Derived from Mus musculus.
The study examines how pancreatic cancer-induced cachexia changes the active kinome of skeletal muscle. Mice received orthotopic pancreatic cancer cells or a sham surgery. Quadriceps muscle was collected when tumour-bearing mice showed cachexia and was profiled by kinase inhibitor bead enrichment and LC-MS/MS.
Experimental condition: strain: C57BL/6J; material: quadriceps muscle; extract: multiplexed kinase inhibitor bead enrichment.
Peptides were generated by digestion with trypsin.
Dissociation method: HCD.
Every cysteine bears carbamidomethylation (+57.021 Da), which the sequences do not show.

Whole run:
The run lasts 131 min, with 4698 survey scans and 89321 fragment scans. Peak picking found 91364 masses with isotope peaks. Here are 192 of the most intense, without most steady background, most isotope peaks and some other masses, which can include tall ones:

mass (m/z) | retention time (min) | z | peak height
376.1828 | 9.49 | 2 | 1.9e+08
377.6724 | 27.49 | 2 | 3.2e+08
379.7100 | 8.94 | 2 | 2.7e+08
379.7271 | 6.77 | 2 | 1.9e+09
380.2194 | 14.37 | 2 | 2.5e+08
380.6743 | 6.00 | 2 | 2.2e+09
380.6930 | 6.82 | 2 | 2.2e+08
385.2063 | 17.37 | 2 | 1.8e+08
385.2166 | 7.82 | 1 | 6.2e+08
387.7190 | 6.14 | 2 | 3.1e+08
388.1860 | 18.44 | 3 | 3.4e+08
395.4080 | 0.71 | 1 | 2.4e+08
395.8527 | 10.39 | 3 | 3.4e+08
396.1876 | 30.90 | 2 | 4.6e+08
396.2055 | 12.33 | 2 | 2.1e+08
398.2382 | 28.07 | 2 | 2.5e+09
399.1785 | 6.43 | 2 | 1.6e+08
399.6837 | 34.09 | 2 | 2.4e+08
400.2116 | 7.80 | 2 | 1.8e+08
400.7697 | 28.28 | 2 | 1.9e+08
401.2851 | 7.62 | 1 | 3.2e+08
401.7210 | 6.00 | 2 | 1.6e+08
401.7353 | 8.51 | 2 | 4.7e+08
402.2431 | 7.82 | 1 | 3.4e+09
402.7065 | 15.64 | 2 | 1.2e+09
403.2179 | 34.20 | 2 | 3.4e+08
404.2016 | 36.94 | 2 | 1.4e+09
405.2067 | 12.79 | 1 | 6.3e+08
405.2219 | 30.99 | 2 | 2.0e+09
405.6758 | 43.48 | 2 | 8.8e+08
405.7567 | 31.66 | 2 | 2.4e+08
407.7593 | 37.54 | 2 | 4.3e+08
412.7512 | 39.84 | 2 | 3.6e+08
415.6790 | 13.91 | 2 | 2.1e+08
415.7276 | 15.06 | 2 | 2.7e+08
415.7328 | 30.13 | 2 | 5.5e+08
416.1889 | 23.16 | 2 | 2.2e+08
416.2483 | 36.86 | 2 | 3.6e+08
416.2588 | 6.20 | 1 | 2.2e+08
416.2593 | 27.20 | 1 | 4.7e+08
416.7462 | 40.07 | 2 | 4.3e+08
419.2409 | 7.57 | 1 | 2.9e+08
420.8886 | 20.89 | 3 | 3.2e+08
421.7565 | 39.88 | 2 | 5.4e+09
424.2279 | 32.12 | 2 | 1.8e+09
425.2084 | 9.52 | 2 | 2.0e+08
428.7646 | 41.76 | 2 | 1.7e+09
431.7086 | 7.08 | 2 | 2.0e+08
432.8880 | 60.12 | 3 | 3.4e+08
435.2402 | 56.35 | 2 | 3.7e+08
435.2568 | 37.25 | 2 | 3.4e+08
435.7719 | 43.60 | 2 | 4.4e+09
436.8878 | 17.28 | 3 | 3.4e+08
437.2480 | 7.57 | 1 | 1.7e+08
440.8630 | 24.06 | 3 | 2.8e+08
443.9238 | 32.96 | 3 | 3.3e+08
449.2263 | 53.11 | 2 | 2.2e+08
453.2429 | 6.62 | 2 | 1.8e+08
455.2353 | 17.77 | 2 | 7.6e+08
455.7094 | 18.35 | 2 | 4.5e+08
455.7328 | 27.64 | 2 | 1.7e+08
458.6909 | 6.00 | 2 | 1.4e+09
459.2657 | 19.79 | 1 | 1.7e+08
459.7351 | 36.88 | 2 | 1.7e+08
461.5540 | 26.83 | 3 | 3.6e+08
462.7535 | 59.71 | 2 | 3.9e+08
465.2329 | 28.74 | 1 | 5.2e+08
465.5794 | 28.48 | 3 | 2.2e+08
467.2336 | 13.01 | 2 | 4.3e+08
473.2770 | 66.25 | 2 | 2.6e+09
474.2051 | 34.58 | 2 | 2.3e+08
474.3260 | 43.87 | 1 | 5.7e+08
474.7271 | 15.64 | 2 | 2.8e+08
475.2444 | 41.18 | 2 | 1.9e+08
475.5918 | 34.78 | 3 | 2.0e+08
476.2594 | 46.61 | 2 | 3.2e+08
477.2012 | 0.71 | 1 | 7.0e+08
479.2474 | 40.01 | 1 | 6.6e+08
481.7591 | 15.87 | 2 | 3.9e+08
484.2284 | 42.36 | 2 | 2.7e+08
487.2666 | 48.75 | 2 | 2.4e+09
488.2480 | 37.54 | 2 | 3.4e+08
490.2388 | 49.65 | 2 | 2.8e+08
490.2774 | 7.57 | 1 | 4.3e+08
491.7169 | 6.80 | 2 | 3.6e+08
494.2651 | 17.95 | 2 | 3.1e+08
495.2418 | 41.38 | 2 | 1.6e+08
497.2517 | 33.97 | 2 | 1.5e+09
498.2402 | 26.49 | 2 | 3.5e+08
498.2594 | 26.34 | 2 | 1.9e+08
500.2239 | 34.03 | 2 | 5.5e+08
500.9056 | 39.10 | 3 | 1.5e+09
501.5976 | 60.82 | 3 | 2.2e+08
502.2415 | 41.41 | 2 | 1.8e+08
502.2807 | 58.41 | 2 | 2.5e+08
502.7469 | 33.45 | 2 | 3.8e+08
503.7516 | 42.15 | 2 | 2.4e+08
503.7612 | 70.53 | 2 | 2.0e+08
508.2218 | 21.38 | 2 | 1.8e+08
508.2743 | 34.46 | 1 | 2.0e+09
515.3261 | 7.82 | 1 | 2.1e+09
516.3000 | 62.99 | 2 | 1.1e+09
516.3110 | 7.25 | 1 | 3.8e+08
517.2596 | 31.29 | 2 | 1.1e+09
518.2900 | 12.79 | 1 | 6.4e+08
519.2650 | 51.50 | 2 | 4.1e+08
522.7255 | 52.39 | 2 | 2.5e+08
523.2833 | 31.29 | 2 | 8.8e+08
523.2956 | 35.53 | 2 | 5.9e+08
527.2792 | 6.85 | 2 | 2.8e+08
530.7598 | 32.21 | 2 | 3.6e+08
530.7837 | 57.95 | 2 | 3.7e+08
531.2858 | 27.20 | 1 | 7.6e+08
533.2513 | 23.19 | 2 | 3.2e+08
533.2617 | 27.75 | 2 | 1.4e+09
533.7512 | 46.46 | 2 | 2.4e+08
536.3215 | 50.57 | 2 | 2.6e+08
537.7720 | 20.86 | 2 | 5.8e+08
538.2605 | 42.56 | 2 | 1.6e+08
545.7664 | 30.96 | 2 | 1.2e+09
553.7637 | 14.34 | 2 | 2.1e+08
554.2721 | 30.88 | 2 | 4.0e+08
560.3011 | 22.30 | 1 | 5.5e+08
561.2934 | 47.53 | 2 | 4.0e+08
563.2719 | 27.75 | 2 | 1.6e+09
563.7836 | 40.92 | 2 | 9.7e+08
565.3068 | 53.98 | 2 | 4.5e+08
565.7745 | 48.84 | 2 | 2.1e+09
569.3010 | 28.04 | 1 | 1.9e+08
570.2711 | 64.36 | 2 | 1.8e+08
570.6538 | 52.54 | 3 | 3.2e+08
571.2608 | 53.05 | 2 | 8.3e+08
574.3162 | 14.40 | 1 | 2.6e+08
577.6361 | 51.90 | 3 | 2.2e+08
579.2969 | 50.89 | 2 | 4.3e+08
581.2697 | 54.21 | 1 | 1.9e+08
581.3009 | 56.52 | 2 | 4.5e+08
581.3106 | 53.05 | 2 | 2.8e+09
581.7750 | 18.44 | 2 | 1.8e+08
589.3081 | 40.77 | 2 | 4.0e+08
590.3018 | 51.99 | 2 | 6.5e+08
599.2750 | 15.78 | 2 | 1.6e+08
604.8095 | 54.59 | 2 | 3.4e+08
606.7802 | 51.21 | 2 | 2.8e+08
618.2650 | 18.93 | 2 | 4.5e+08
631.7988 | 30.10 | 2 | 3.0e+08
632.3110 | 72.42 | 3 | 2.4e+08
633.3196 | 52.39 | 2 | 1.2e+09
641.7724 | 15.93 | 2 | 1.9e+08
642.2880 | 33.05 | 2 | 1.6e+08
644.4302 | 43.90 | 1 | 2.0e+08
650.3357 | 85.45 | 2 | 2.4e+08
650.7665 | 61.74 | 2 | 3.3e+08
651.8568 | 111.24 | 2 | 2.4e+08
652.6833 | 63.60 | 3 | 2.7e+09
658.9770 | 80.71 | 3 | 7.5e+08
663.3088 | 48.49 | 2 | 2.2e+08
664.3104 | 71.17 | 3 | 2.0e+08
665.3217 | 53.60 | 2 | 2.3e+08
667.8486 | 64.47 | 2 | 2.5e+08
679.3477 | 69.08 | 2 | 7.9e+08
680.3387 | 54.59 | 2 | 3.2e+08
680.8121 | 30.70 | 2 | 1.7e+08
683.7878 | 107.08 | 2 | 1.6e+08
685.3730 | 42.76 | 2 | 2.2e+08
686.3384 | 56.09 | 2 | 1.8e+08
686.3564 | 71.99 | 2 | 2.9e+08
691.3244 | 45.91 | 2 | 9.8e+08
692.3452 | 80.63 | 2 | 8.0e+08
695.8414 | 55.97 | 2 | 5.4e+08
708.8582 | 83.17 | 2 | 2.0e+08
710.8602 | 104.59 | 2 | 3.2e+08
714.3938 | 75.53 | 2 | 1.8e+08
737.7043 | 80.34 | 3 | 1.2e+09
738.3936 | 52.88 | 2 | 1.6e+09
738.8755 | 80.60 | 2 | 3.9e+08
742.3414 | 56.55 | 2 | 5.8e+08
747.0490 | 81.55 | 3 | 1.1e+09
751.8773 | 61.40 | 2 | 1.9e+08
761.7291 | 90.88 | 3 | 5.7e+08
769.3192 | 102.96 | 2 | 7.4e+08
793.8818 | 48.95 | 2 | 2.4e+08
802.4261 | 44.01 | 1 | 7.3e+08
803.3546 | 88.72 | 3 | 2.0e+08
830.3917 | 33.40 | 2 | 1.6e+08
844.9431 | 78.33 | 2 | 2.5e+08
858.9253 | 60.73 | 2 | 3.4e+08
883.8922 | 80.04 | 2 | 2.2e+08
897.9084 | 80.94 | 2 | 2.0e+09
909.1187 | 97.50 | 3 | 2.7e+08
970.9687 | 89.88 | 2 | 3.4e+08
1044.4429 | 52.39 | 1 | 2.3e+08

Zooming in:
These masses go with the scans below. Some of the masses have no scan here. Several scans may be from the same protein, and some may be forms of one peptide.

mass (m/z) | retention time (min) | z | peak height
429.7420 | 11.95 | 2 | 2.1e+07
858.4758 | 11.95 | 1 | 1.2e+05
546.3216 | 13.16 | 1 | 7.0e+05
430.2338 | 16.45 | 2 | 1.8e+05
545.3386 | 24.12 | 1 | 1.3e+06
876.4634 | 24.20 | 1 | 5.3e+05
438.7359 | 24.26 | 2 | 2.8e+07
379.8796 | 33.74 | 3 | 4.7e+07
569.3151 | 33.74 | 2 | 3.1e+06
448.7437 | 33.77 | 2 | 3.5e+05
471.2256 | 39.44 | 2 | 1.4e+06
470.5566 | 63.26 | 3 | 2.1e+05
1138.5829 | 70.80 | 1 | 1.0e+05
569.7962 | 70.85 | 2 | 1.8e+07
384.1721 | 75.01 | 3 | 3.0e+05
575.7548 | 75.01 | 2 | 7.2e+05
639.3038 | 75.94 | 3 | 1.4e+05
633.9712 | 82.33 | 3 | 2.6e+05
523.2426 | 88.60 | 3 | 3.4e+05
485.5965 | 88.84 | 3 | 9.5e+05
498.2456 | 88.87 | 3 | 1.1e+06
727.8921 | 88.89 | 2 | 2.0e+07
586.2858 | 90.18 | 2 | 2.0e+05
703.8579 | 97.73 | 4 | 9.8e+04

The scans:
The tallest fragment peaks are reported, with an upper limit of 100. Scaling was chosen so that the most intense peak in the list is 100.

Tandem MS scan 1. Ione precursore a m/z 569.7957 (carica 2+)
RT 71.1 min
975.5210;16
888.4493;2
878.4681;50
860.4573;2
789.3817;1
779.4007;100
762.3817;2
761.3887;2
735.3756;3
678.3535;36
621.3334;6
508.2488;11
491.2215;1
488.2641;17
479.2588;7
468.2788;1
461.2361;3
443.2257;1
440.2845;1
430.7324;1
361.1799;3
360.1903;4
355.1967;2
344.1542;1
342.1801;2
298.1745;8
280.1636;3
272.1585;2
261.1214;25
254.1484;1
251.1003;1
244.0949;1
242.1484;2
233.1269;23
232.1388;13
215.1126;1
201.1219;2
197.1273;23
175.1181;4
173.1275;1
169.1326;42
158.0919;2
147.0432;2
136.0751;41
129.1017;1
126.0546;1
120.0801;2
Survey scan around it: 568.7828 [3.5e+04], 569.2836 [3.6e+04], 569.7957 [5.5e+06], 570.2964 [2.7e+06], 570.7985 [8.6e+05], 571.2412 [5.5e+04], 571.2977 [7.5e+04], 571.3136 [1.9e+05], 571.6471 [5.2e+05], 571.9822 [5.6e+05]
Peptide: YPVTGLFEGR
Match confidence: 99%
Lower-ranked matches: none in contention
Matched peaks: 175.1181 -> y1; 232.1388 -> y2; 361.1799 -> y3; 508.2488 -> y4; 621.3334 -> y5; 678.3535 -> y6; 779.4007 -> y7; 878.4681 -> y8; 975.5210 -> y9; 488.2641 -> y9^2; 261.1214 -> b2; 360.1903 -> b3; 461.2361 -> b4; 158.0919 -> y1-17; 215.1126 -> y2-17; 344.1542 -> y3-17; 491.2215 -> y4-17; 761.3887 -> y7-18; 762.3817 -> y7-17; 860.4573 -> y8-18; 430.7324 -> y8-18^2; 479.2588 -> y9-18^2; 342.1801 -> b3-18; 443.2257 -> b4-18; 233.1269 -> a2; 169.1326 -> internal PV-28; 173.1275 -> internal VT-28; 197.1273 -> internal PV; 201.1219 -> internal VT; 254.1484 -> internal TGL-18; 272.1585 -> internal TGL; 280.1636 -> internal PVT-18; 298.1745 -> internal PVT; 355.1967 -> internal PVTG; 468.2788 -> internal PVTGL; 120.0801 -> Imm-F; 136.0751 -> Imm-Y

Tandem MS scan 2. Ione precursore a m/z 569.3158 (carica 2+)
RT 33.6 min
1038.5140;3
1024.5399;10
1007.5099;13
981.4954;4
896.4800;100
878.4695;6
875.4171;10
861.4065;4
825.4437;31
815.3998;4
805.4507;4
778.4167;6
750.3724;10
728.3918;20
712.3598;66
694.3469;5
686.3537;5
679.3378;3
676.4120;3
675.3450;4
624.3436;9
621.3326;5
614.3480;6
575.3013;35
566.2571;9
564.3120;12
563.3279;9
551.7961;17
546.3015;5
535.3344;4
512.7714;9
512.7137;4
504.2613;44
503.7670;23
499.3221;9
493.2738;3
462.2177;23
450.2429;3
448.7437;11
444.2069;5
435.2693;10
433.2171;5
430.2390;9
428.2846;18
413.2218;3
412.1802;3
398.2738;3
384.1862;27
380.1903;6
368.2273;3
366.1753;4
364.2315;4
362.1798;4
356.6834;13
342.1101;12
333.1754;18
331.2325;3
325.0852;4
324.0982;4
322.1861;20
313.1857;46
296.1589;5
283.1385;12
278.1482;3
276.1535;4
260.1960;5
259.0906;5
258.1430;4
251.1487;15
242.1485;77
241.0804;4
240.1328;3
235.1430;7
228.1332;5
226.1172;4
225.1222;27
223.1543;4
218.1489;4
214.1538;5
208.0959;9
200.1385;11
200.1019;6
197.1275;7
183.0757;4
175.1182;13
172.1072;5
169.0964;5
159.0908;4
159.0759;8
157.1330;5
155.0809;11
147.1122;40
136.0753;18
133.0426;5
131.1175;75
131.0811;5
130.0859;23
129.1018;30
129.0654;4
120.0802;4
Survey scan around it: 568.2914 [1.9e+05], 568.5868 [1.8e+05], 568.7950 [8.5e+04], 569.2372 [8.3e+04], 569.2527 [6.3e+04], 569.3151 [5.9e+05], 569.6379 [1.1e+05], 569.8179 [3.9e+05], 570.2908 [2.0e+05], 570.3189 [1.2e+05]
Peptide: LQAIHLEGEK
Match confidence: 99%
Lower-ranked matches: none in contention
Matched peaks: 147.1122 -> y1; 276.1535 -> y2; 333.1754 -> y3; 462.2177 -> y4; 575.3013 -> y5; 712.3598 -> y6; 356.6834 -> y6^2; 825.4437 -> y7; 413.2218 -> y7^2; 896.4800 -> y8; 448.7437 -> y8^2; 1024.5399 -> y9; 512.7714 -> y9^2; 242.1485 -> b2; 313.1857 -> b3; 563.3279 -> b5; 676.4120 -> b6; 805.4507 -> b7; 129.1018 -> y1-18; 130.0859 -> y1-17; 258.1430 -> y2-18; 444.2069 -> y4-18; 694.3469 -> y6-18; 878.4695 -> y8-18; 1007.5099 -> y9-17; 503.7670 -> y9-18^2; 504.2613 -> y9-17^2; 225.1222 -> b2-17; 296.1589 -> b3-17; 546.3015 -> b5-17; 214.1538 -> a2; 535.3344 -> a5; 172.1072 -> internal QA-28; 200.1019 -> internal QA; 223.1543 -> internal IH-28; 251.1487 -> internal IH; 322.1861 -> internal AIH; 362.1798 -> internal HLE-18; 364.2315 -> internal IHL; 380.1903 -> internal HLE; 435.2693 -> internal AIHL; 450.2429 -> internal QAIH; 493.2738 -> internal IHLE

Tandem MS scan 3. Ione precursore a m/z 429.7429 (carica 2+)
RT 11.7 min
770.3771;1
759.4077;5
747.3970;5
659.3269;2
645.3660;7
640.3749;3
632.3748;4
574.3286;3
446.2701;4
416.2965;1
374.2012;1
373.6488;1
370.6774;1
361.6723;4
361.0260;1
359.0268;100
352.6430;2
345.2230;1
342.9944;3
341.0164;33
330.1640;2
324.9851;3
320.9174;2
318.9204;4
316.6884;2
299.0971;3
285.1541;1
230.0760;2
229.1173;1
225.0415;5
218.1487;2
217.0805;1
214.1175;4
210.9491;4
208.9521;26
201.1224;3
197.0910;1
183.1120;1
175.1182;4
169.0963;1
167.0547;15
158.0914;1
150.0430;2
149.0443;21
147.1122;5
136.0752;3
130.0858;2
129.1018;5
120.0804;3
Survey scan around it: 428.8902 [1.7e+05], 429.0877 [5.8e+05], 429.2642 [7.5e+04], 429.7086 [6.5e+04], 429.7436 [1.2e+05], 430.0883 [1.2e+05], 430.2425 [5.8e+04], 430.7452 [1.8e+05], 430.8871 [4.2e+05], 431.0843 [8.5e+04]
Peptide: VNAQTAVR
Match confidence: 90%
Lower-ranked matches: none in contention
Matched peaks: 175.1182 -> y1; 345.2230 -> y3; 446.2701 -> y4; 574.3286 -> y5; 645.3660 -> y6; 759.4077 -> y7; 214.1175 -> b2; 285.1541 -> b3; 158.0914 -> y1-17; 197.0910 -> b2-17

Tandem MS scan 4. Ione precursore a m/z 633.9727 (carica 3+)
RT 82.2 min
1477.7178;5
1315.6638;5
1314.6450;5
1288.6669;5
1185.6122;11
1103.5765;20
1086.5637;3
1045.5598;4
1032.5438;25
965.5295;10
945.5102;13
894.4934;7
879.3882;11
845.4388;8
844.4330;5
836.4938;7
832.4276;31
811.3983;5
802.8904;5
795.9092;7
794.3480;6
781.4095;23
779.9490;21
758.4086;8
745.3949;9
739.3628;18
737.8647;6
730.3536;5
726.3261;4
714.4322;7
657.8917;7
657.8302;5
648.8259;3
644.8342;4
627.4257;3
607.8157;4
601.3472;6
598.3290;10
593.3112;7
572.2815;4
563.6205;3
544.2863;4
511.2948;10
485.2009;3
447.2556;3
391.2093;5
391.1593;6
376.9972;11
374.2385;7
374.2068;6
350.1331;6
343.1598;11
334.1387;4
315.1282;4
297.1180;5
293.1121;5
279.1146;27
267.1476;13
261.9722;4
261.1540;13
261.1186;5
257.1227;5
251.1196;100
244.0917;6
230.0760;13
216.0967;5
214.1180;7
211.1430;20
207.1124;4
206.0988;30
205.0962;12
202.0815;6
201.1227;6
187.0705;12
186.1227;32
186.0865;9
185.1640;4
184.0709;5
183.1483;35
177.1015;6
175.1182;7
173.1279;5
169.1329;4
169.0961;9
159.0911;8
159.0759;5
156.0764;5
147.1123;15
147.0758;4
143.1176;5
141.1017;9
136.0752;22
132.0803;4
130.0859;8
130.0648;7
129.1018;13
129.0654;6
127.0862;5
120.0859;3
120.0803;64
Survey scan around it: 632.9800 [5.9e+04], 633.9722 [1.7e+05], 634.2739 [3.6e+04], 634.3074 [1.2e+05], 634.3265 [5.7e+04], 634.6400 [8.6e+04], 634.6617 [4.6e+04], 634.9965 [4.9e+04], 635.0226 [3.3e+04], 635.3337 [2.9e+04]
Peptide: MFFGEGQASLSFSHLNK
Match confidence: 99%
Lower-ranked matches: none in contention
Matched peaks: 147.1123 -> y1; 261.1540 -> y2; 374.2385 -> y3; 511.2948 -> y4; 598.3290 -> y5; 745.3949 -> y6; 832.4276 -> y7; 945.5102 -> y8; 1032.5438 -> y9; 1103.5765 -> y10; 1288.6669 -> y12; 644.8342 -> y12^2; 737.8647 -> y14^2; 811.3983 -> y15^2; 279.1146 -> b2; 129.1018 -> y1-18; 130.0859 -> y1-17; 802.8904 -> y15-17^2; 251.1196 -> a2; 244.0917 -> internal GEG; 257.1227 -> internal GQA; 297.1180 -> internal EGQ-18; 315.1282 -> internal EGQ; 334.1387 -> internal FGE; 391.1593 -> internal FGEG; 120.0803 -> Imm-F

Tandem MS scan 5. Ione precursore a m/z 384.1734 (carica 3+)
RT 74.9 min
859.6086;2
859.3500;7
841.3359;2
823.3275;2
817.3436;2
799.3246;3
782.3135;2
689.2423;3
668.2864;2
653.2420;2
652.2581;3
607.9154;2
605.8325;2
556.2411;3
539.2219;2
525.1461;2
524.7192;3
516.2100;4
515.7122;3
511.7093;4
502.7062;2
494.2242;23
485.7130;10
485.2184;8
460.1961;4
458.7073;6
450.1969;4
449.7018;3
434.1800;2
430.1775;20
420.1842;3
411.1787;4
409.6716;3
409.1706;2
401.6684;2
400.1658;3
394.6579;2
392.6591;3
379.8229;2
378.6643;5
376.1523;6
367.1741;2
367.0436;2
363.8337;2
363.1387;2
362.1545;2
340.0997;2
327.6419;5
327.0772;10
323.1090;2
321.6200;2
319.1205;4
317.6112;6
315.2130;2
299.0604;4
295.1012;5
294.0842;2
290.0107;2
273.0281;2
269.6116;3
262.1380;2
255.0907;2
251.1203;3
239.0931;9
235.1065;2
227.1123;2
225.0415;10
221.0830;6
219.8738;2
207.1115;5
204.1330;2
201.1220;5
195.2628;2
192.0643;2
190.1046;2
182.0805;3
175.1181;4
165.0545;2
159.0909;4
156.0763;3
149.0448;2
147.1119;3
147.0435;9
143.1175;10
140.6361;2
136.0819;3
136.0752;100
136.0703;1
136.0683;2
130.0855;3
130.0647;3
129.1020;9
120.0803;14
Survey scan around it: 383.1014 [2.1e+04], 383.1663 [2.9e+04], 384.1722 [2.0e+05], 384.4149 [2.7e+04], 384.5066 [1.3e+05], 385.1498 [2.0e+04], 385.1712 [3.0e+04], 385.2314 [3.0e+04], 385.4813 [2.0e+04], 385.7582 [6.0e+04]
Peptide: YAVFDLAEGK with a calcium ion in place of two protons (+37.947 Da) (unlocalised)
Match confidence: 90%
Lower-ranked matches: none in contention
Matched peaks: 147.1119 -> y1; 204.1330 -> y2; 817.3436 -> y7; 409.1706 -> y7^2; 458.7073 -> y8^2; 494.2242 -> y9^2; 235.1065 -> b2; 129.1020 -> y1-18; 130.0855 -> y1-17; 652.2581 -> y6-18; 653.2420 -> y6-17; 799.3246 -> y7-18; 400.1658 -> y7-18^2; 449.7018 -> y8-18^2; 450.1969 -> y8-17^2; 485.2184 -> y9-18^2; 485.7130 -> y9-17^2; 207.1115 -> a2; 120.0803 -> Imm-F; 136.0752 -> Imm-Y

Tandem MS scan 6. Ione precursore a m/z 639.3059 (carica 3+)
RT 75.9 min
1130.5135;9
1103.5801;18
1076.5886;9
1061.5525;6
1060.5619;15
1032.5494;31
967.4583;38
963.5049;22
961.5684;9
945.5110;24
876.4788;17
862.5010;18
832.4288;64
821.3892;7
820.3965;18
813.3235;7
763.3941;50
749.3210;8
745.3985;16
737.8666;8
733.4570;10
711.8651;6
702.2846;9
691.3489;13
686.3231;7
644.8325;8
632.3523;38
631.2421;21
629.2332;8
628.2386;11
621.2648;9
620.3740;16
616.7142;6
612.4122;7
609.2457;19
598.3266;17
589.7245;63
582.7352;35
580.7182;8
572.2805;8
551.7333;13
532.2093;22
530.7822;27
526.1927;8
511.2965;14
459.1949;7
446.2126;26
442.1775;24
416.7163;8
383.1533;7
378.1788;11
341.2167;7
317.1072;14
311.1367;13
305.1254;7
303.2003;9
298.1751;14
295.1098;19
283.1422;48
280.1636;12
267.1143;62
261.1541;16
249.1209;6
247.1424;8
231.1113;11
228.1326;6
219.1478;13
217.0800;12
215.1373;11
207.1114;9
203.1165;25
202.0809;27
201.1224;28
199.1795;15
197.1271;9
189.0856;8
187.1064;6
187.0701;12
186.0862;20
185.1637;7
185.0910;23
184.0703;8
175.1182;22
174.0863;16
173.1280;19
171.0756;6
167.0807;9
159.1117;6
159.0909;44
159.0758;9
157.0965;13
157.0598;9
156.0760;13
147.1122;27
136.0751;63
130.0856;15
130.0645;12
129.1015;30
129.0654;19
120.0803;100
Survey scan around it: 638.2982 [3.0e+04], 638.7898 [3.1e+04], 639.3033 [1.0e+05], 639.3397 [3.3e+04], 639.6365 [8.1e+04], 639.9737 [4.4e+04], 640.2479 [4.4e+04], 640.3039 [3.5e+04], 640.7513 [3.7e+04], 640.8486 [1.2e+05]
Relative to scan 4, this peptide measures about 16.00 Da heavier. Recurring here: scan 4's y5, y6, y7, y8, y9, y10, y12^2 and y14^2. Moved by the same mass: that scan's b2 to 295.1098.
Peptide: M(+15.99)FFGEGQASLSFSHLNK
Match confidence: 99%
Lower-ranked matches: none in contention
Matched peaks: 147.1122 -> y1; 261.1541 -> y2; 511.2965 -> y4; 598.3266 -> y5; 745.3985 -> y6; 832.4288 -> y7; 416.7163 -> y7^2; 945.5110 -> y8; 1032.5494 -> y9; 1103.5801 -> y10; 644.8325 -> y12^2; 737.8666 -> y14^2; 295.1098 -> b2; 442.1775 -> b3; 628.2386 -> b5; 813.3235 -> b7; 129.1015 -> y1-18; 130.0856 -> y1-17; 231.1113 -> b2-64; 378.1788 -> b3-64; 621.2648 -> b6-64; 749.3210 -> b7-64; 267.1143 -> a2; 459.1949 -> internal SFSH; 120.0803 -> Imm-F
Probable co-eluting peptide: NSDVEIFAVGVK/2 at m/z 639.34, with 202.0809 -> b2; 303.2003 -> y3; 317.1072 -> b3; 620.3740 -> y6; 733.4570 -> y7; 862.5010 -> y8; 961.5684 -> y9; 1076.5886 -> y10

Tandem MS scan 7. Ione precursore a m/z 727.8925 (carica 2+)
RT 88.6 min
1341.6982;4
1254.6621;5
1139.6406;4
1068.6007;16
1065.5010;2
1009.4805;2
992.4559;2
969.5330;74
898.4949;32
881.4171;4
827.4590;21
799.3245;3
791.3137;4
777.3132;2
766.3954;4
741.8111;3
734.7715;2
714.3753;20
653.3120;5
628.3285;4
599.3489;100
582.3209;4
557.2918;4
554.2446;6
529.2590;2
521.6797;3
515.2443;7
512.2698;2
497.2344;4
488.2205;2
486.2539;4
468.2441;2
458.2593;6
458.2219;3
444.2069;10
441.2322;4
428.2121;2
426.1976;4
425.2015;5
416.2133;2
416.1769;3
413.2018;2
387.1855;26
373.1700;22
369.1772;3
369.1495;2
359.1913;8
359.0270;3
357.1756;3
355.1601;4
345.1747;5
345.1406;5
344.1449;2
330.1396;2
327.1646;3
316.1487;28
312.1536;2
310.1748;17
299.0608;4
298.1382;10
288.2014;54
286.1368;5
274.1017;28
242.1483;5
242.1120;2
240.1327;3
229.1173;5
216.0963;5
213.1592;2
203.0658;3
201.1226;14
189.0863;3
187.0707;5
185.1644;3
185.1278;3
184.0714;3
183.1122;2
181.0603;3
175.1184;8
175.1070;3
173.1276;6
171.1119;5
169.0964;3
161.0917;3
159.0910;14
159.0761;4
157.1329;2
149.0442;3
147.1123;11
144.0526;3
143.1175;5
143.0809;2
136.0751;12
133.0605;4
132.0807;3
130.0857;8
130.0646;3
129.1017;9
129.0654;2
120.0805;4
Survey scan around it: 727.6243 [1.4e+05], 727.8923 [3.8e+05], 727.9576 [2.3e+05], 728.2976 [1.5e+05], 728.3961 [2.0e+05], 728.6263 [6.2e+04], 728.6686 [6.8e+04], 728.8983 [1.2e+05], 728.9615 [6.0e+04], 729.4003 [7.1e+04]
Peptide: ISDAVAALDPVDLR
Match confidence: 99%
Lower-ranked matches: none in contention
Matched peaks: 175.1184 -> y1; 288.2014 -> y2; 599.3489 -> y5; 714.3753 -> y6; 827.4590 -> y7; 898.4949 -> y8; 969.5330 -> y9; 1068.6007 -> y10; 1139.6406 -> y11; 1254.6621 -> y12; 1341.6982 -> y13; 201.1226 -> b2; 316.1487 -> b3; 387.1855 -> b4; 486.2539 -> b5; 557.2918 -> b6; 628.3285 -> b7; 582.3209 -> y5-17; 183.1122 -> b2-18; 298.1382 -> b3-18; 369.1772 -> b4-18; 468.2441 -> b5-18; 173.1276 -> a2; 359.1913 -> a4; 458.2593 -> a5; 143.0809 -> internal AA; 143.1175 -> internal AV-28; 157.1329 -> internal AL-28; 159.0761 -> internal DA-28; 171.1119 -> internal AV; 185.1278 -> internal AL; 187.0707 -> internal DA; 203.0658 -> internal SD; 229.1173 -> internal LD; 242.1483 -> internal AVA; 274.1017 -> internal SDA; 286.1368 -> internal DAV; 312.1536 -> internal DPV; 357.1756 -> internal DAVA; 373.1700 -> internal SDAV

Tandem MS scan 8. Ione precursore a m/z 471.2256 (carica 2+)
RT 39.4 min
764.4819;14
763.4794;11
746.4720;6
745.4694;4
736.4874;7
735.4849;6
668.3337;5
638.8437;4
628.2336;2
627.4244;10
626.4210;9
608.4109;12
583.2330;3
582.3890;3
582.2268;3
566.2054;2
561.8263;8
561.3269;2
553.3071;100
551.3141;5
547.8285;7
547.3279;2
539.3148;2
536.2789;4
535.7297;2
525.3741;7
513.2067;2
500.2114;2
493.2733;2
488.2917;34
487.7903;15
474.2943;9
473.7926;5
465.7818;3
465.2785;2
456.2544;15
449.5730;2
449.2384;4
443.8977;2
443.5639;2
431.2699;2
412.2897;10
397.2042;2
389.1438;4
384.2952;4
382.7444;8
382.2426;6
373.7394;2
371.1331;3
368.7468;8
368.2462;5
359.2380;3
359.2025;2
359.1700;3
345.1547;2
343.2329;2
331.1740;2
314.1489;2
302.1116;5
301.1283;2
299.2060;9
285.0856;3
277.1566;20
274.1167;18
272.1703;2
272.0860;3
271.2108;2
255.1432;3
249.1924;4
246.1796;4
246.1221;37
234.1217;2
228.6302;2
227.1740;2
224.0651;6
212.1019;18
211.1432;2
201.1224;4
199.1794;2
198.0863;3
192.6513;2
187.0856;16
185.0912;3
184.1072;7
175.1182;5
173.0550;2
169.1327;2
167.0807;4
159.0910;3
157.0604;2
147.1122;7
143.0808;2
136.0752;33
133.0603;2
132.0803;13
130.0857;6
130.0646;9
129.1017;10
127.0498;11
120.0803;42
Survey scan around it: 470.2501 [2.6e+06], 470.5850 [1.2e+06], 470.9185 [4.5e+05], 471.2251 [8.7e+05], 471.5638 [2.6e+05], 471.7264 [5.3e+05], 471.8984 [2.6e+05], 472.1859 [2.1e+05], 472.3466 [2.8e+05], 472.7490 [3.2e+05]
Peptide: SWDPPSPR
Match confidence: 99%
Lower-ranked matches: none in contention
Matched peaks: 175.1182 -> y1; 272.1703 -> y2; 359.2025 -> y3; 456.2544 -> y4; 228.6302 -> y4^2; 553.3071 -> y5; 277.1566 -> y5^2; 668.3337 -> y6; 274.1167 -> b2; 389.1438 -> b3; 255.1432 -> y2-17; 536.2789 -> y5-17; 371.1331 -> b3-18; 246.1221 -> a2; 159.0910 -> Imm-W

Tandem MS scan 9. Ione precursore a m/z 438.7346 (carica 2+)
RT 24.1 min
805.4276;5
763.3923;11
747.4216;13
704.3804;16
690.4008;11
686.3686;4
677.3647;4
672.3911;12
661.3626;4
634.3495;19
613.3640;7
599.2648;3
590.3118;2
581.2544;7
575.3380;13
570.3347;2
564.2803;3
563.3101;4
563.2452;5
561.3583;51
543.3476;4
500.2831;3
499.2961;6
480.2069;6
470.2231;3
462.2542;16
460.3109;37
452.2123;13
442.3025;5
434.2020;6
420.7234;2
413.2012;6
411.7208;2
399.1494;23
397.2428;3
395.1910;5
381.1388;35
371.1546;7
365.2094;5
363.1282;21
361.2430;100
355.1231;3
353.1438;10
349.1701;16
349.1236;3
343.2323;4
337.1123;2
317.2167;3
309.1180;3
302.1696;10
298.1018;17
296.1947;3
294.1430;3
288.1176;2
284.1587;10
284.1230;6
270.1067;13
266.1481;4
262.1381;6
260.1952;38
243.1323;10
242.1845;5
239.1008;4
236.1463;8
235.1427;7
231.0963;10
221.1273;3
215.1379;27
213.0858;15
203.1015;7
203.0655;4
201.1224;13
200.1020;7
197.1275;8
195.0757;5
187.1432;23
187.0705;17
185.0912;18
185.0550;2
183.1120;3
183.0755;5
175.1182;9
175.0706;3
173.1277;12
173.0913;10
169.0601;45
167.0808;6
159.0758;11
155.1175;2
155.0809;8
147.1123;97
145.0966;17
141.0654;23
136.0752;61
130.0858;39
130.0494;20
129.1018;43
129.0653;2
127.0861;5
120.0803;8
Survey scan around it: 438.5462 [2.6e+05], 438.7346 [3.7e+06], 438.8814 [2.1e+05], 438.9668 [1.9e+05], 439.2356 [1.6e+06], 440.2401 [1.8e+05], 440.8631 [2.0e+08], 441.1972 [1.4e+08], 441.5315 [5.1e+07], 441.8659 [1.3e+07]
Peptide: EGETVTLK
Match confidence: 99%
Lower-ranked matches: none in contention
Matched peaks: 147.1123 -> y1; 260.1952 -> y2; 361.2430 -> y3; 460.3109 -> y4; 561.3583 -> y5; 690.4008 -> y6; 747.4216 -> y7; 187.0705 -> b2; 129.1018 -> y1-18; 130.0858 -> y1-17; 242.1845 -> y2-18; 343.2323 -> y3-18; 442.3025 -> y4-18; 543.3476 -> y5-18; 672.3911 -> y6-18; 365.2094 -> y7-18^2; 169.0601 -> b2-18; 298.1018 -> b3-18; 399.1494 -> b4-18; 599.2648 -> b6-18; 159.0758 -> a2; 288.1176 -> a3; 173.1277 -> internal TV-28; 183.1120 -> internal TV-18; 187.1432 -> internal TL-28; 197.1275 -> internal TL-18; 201.1224 -> internal TV; 203.1015 -> internal ET-28; 213.0858 -> internal ET-18; 215.1379 -> internal TL; 231.0963 -> internal ET; 284.1587 -> internal TVT-18; 302.1696 -> internal TVT

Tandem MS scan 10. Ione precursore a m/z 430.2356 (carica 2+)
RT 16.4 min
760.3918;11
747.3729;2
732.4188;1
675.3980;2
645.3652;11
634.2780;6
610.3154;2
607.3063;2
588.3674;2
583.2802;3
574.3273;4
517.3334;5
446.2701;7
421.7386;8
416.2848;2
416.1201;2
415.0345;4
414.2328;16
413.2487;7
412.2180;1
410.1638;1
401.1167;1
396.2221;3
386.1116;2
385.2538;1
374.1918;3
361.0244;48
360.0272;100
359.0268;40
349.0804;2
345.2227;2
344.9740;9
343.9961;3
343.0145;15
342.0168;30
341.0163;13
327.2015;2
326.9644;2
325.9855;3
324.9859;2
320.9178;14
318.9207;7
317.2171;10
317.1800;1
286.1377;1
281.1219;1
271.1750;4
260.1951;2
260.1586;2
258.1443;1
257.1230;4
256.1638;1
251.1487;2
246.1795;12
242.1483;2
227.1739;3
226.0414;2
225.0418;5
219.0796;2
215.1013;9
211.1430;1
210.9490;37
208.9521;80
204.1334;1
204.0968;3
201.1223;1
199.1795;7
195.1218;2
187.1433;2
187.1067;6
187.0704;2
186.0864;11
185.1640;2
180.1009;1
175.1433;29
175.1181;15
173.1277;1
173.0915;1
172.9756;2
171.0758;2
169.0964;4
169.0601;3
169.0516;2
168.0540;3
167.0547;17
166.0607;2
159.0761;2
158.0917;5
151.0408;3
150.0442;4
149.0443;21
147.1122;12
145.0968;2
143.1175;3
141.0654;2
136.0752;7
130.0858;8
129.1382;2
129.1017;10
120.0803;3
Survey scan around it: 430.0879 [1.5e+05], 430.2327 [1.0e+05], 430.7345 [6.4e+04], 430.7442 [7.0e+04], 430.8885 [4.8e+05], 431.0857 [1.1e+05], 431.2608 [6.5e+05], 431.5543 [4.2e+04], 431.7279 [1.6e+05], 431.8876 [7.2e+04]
Compared with scan 3, this peptide measures about 0.99 Da heavier. Shared peaks include that scan's y1, y3, y4, y5 and y6. Moved by the same mass: that scan's b2 to 215.1013, b3 to 286.1377, y7 to 760.3918.
Peptide: VN(+0.98)AQTAVR
Match confidence: 75%
Lower-ranked matches: none in contention
Matched peaks: 175.1181 -> y1; 345.2227 -> y3; 446.2701 -> y4; 574.3273 -> y5; 645.3652 -> y6; 760.3918 -> y7; 215.1013 -> b2; 286.1377 -> b3; 158.0917 -> y1-17; 187.1067 -> a2; 258.1443 -> a3

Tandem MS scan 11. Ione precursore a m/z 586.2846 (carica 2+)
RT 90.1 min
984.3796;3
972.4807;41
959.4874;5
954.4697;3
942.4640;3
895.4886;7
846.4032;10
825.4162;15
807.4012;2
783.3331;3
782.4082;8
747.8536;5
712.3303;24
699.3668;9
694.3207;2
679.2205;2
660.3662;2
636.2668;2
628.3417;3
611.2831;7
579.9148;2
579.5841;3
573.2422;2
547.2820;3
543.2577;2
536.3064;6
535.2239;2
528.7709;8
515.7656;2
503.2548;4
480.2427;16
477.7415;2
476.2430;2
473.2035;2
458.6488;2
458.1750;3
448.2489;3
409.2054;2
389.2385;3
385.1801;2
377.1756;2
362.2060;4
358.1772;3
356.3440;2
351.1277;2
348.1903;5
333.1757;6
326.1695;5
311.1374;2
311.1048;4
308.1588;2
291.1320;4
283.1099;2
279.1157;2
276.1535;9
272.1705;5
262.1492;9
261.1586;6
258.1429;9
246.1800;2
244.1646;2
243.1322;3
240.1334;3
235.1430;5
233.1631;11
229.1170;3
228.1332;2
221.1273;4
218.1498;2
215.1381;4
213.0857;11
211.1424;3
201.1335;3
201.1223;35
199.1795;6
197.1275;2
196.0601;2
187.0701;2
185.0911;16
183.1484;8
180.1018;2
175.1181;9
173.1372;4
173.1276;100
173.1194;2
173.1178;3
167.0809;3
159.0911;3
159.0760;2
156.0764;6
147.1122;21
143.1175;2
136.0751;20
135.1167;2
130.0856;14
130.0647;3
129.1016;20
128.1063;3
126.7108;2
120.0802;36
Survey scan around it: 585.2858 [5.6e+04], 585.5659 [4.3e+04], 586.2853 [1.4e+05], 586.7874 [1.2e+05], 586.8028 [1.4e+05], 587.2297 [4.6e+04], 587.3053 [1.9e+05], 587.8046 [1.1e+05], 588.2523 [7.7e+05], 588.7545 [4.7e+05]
Peptide: DPLM(+15.99)YFIEK
Match confidence: 99%
Lower-ranked matches: none in contention
Matched peaks: 147.1122 -> y1; 276.1535 -> y2; 389.2385 -> y3; 536.3064 -> y4; 699.3668 -> y5; 846.4032 -> y6; 959.4874 -> y7; 480.2427 -> y7^2; 528.7709 -> y8^2; 213.0857 -> b2; 326.1695 -> b3; 473.2035 -> b4; 636.2668 -> b5; 783.3331 -> b6; 129.1016 -> y1-18; 130.0856 -> y1-17; 258.1429 -> y2-18; 782.4082 -> y6-64; 895.4886 -> y7-64; 942.4640 -> y7-17; 448.2489 -> y7-64^2; 308.1588 -> b3-18; 409.2054 -> b4-64; 185.0911 -> a2; 358.1772 -> internal PLM(+15.99); 458.1750 -> internal M(+15.99)YF; 120.0802 -> Imm-F; 136.0751 -> Imm-Y

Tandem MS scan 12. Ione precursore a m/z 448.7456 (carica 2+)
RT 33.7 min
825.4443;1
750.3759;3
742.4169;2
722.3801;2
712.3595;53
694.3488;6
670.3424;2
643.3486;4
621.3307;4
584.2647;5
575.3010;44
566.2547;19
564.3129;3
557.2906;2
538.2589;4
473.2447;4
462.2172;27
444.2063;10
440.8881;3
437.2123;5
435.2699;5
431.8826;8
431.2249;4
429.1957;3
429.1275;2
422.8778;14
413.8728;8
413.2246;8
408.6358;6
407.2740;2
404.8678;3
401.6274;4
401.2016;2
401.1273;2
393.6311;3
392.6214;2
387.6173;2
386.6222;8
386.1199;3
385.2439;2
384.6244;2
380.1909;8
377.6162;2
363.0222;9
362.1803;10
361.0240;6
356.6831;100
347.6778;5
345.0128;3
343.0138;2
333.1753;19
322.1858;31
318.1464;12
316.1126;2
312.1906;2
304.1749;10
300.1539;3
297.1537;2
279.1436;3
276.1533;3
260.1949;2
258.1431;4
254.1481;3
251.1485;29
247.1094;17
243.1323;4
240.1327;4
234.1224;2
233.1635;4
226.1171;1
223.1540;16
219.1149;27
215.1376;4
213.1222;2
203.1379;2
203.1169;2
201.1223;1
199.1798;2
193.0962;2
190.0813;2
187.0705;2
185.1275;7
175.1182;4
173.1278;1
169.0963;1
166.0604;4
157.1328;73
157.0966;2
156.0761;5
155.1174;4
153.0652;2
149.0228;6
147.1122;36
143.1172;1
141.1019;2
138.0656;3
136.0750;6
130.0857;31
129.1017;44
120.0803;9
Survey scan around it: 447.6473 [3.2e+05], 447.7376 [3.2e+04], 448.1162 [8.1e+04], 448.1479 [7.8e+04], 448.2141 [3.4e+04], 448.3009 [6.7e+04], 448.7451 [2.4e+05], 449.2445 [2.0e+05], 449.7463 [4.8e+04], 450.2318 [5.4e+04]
Against scan 2, the neutral mass is about 241.14 Da lighter. The two peak together, so the shorter may have broken off the longer in the ion source. Shared peaks include that scan's y2, y3, y4, y5, y6, y6^2, y7 and y7^2. Moved by the same mass: that scan's b5 to 322.1858 (b3 here), b6 to 435.2699 (b4 here), b7 to 564.3129 (b5 here).
Peptide: AIHLEGEK
Match confidence: 99%
Lower-ranked matches: none in contention
Matched peaks: 147.1122 -> y1; 276.1533 -> y2; 333.1753 -> y3; 462.2172 -> y4; 575.3010 -> y5; 712.3595 -> y6; 356.6831 -> y6^2; 825.4443 -> y7; 413.2246 -> y7^2; 185.1275 -> b2; 322.1858 -> b3; 435.2699 -> b4; 564.3129 -> b5; 621.3307 -> b6; 750.3759 -> b7; 129.1017 -> y1-18; 130.0857 -> y1-17; 258.1431 -> y2-18; 444.2063 -> y4-18; 557.2906 -> y5-18; 694.3488 -> y6-18; 347.6778 -> y6-18^2; 304.1749 -> b3-18; 157.1328 -> a2; 407.2740 -> a4; 722.3801 -> a7; 187.0705 -> internal EG; 215.1376 -> internal LE-28; 223.1540 -> internal IH-28; 243.1323 -> internal LE; 251.1485 -> internal IH; 300.1539 -> internal LEG; 316.1126 -> internal EGE; 362.1803 -> internal HLE-18; 380.1909 -> internal HLE; 429.1957 -> internal LEGE; 437.2123 -> internal HLEG

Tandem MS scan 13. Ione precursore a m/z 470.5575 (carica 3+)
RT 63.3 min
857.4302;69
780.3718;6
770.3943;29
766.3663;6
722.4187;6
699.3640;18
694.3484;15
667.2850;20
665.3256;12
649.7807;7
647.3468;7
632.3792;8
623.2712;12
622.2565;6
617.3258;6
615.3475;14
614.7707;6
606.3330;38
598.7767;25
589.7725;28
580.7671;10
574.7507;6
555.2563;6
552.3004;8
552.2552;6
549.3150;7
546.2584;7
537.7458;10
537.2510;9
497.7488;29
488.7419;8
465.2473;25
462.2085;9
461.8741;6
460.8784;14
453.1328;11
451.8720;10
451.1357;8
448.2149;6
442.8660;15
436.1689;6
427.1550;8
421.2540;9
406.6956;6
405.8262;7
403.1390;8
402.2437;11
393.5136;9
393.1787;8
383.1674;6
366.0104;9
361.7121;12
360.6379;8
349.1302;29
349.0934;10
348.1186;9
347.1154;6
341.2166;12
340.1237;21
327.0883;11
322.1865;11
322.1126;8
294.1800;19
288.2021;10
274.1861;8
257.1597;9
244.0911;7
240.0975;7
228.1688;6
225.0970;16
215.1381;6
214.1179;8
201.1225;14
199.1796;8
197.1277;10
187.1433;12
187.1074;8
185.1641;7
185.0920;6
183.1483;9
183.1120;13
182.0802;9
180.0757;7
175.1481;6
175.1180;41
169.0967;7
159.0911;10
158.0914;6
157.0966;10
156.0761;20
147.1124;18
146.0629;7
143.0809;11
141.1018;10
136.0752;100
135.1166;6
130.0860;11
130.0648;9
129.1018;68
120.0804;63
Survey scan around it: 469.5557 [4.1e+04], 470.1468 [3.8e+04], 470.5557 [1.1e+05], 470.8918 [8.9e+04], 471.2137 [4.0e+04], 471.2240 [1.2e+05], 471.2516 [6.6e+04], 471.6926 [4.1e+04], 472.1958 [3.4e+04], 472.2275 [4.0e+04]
Peptide: GGVSDHSAFMFVR
Match confidence: 99%
Lower-ranked matches: none in contention
Matched peaks: 175.1180 -> y1; 274.1861 -> y2; 421.2540 -> y3; 699.3640 -> y5; 770.3943 -> y6; 857.4302 -> y7; 497.7488 -> y8^2; 555.2563 -> y9^2; 598.7767 -> y10^2; 214.1179 -> b3; 158.0914 -> y1-17; 257.1597 -> y2-17; 488.7419 -> y8-18^2; 546.2584 -> y9-18^2; 589.7725 -> y10-18^2; 622.2565 -> b7-18; 322.1126 -> internal SDH-18; 340.1237 -> internal SDH; 427.1550 -> internal SDHS; 120.0804 -> Imm-F

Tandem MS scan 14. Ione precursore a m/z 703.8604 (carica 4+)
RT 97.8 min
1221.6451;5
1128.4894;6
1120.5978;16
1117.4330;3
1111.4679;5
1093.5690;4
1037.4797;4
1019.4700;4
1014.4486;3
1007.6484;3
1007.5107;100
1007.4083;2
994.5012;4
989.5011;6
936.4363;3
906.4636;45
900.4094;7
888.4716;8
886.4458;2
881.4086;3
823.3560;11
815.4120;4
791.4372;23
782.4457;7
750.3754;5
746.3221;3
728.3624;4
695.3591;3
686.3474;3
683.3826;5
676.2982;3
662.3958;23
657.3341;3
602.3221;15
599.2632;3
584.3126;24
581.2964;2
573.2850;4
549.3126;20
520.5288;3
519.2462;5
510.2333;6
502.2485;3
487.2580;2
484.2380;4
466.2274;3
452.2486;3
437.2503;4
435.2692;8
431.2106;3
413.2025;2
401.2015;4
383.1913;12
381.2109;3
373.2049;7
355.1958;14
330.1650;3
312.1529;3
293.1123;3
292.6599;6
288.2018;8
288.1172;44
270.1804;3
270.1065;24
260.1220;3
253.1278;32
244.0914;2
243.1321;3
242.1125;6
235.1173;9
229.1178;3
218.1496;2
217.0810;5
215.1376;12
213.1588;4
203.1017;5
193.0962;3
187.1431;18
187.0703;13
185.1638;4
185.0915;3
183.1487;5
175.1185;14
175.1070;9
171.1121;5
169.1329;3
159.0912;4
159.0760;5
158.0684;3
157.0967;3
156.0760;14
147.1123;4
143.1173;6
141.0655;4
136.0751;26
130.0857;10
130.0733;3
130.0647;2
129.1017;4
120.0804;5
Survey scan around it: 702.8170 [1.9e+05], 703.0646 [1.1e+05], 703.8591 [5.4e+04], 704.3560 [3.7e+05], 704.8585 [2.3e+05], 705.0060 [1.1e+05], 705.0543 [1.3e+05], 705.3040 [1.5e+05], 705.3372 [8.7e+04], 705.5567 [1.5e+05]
Peptide: HGLSDPSEITPPIQAQDMIVVPSAPGR
Match confidence: 90%
Lower-ranked matches: none in contention
Matched peaks: 175.1185 -> y1; 487.2580 -> y5; 584.3126 -> y6; 292.6599 -> y6^2; 683.3826 -> y7; 782.4457 -> y8; 888.4716 -> y17^2; 510.2333 -> b5; 823.3560 -> b8; 936.4363 -> b9; 1037.4797 -> b10; 519.2462 -> b10^2; 676.2982 -> b7-18; 1019.4700 -> b10-18; 728.3624 -> b14-17^2
Probable co-eluting peptide: ADTLTDEINFLR/2 at m/z 704.36, with 187.0703 -> b2; 288.1172 -> b3; 288.2018 -> y2; 401.2015 -> b4; 435.2692 -> y3; 502.2485 -> b5; 549.3126 -> y4; 662.3958 -> y5; 746.3221 -> b7; 791.4372 -> y6; 906.4636 -> y7; 1007.5107 -> y8; 1120.5978 -> y9; 1221.6451 -> y10

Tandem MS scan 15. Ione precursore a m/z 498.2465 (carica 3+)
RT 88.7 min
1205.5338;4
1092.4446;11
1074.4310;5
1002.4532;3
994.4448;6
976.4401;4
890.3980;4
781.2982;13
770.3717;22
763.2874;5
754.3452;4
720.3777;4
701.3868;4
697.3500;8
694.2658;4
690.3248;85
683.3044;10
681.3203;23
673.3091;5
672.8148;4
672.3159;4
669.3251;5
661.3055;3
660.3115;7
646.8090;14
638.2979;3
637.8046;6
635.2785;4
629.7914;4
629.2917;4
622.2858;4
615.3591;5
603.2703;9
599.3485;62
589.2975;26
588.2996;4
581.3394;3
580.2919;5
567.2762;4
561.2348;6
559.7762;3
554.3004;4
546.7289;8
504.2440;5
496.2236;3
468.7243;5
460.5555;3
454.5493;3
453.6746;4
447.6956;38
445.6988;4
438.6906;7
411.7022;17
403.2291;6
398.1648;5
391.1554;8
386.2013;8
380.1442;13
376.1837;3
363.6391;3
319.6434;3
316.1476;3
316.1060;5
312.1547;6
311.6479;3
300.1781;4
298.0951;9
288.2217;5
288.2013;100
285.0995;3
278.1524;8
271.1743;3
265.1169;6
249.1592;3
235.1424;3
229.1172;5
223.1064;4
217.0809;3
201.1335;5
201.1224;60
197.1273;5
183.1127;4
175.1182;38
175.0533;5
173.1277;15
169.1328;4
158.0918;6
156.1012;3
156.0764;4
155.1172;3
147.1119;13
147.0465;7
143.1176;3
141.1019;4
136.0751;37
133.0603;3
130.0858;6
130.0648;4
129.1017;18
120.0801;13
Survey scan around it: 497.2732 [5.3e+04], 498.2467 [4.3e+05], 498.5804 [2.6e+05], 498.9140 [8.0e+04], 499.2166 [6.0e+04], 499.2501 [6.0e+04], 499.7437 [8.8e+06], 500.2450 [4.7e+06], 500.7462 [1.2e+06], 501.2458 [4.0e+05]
Relative to scan 7, this peptide measures about 37.95 Da heavier. The peaks in common include scan 7's b2, b3, y1, y2 and y5.
Peptide: ISDAVAALDPVDLR + a calcium ion in place of two protons (+37.947 Da) (site open)
Match confidence: 80%
Lower-ranked matches: ISDAVAADLPVDLR with a calcium ion in place of two protons (+37.947 Da); the site is not settled (5%)
The peaks leave doubt about the order of one residue pair.
Matched peaks (first sequence): 175.1182 -> y1; 288.2013 -> y2; 403.2291 -> y3; 599.3485 -> y5; 300.1781 -> y5^2; 468.7243 -> y8^2; 504.2440 -> y9^2; 589.2975 -> y11^2; 646.8090 -> y12^2; 690.3248 -> y13^2; 460.5555 -> y13^3; 201.1224 -> b2; 316.1476 -> b3; 1205.5338 -> b12; 158.0918 -> y1-17; 271.1743 -> y2-17; 386.2013 -> y3-17; 581.3394 -> y5-18; 580.2919 -> y11-18^2; 637.8046 -> y12-18^2; 638.2979 -> y12-17^2; 681.3203 -> y13-18^2; 183.1127 -> b2-18; 173.1277 -> a2; 169.1328 -> internal PV-28; 197.1273 -> internal PV; 229.1172 -> internal DL; 312.1547 -> internal PVD

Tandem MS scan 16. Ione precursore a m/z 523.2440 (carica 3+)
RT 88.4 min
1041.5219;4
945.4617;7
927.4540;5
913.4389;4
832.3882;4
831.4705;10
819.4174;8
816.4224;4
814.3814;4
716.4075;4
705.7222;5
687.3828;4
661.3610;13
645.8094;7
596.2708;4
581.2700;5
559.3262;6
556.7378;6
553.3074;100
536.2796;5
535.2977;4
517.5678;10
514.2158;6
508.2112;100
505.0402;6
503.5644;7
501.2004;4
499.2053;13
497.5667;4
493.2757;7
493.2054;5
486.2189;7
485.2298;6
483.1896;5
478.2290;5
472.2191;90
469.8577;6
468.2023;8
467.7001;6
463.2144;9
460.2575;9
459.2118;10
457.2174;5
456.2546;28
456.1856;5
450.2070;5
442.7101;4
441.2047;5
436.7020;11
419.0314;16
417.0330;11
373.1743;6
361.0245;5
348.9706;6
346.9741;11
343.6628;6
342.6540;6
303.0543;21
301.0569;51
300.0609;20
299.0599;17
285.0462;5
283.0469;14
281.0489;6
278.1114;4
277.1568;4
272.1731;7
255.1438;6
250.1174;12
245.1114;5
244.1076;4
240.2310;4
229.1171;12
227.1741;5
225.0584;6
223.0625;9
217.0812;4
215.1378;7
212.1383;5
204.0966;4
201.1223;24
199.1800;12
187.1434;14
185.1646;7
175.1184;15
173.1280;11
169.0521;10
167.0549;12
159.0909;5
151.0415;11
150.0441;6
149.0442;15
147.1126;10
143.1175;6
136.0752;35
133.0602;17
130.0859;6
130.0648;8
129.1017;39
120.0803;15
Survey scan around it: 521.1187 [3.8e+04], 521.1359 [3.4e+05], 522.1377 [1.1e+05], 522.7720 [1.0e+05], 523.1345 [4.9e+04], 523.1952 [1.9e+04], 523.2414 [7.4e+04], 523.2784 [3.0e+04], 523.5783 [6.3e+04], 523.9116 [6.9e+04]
Against scan 8, the neutral mass is about 626.27 Da heavier. The peaks in common include that scan's y1, y2, y4, y5 and y5^2.
Peptide: NYVVLSWDPPSPR plus a calcium ion in place of two protons (+37.947 Da), site not determined
Match confidence: 90%
Lower-ranked matches: none in contention
Matched peaks: 175.1184 -> y1; 272.1731 -> y2; 456.2546 -> y4; 553.3074 -> y5; 277.1568 -> y5^2; 596.2708 -> y10^2; 645.8094 -> y11^2; 485.2298 -> y12^3; 278.1114 -> b2; 255.1438 -> y2-17; 535.2977 -> y5-18; 536.2796 -> y5-17; 250.1174 -> a2; 517.5678 -> p-17^3; 136.0752 -> Imm-Y; 159.0909 -> Imm-W

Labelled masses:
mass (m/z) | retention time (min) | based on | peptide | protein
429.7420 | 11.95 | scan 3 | VNAQTAVR | Myom2
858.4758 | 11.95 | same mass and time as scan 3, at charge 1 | VNAQTAVR | Myom2
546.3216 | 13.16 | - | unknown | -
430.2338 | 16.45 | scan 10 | VN(+0.98)AQTAVR (uncertain) | Myom2, if the peptide is right
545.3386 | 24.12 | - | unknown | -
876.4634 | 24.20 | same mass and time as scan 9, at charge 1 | EGETVTLK | Myom2
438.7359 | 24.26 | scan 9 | EGETVTLK | Myom2
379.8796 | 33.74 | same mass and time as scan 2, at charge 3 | LQAIHLEGEK | Myom2
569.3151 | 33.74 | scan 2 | LQAIHLEGEK | Myom2
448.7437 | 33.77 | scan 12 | AIHLEGEK | Myom2
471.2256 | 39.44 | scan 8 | SWDPPSPR | Myom2
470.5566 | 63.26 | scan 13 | GGVSDHSAFMFVR | Myom2
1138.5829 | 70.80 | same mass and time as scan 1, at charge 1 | YPVTGLFEGR | Myom2
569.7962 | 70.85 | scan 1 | YPVTGLFEGR | Myom2
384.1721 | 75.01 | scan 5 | YAVFDLAEGK with a calcium ion in place of two protons (+37.947 Da) (unlocalised) | Myom2
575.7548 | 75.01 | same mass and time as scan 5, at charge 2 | YAVFDLAEGK with a calcium ion in place of two protons (+37.947 Da) (unlocalised) | Myom2
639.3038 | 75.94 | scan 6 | M(+15.99)FFGEGQASLSFSHLNK | Myom2
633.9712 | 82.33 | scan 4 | MFFGEGQASLSFSHLNK | Myom2
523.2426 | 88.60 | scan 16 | NYVVLSWDPPSPR + a calcium ion in place of two protons (+37.947 Da) (site open) | Myom2
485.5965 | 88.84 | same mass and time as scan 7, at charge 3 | ISDAVAALDPVDLR | Myom2
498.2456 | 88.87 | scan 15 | ISDAVAALDPVDLR, carrying a calcium ion in place of two protons (+37.947 Da) at an undetermined site (uncertain) | Myom2, if the peptide is right
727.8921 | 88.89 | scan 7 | ISDAVAALDPVDLR | Myom2
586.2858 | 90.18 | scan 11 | DPLM(+15.99)YFIEK | Myom2
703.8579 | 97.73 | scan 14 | HGLSDPSEITPPIQAQDMIVVPSAPGR | Myom2

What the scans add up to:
- Scans 1, 2, 3, 4, 5, 6, 7, 8, 9, 11, 12, 13, 14 and 16: 13 peptides of Myomesin 2 (Myom2, Q14BI5). These scans cover residues 291-298, 331-347, 361-373, 442-451, 471-484, 486-495, 525-537, 540-548, 559-566, 570-579 and 591-617 of its 1463 residues. Scans 10 and 15 may belong here too.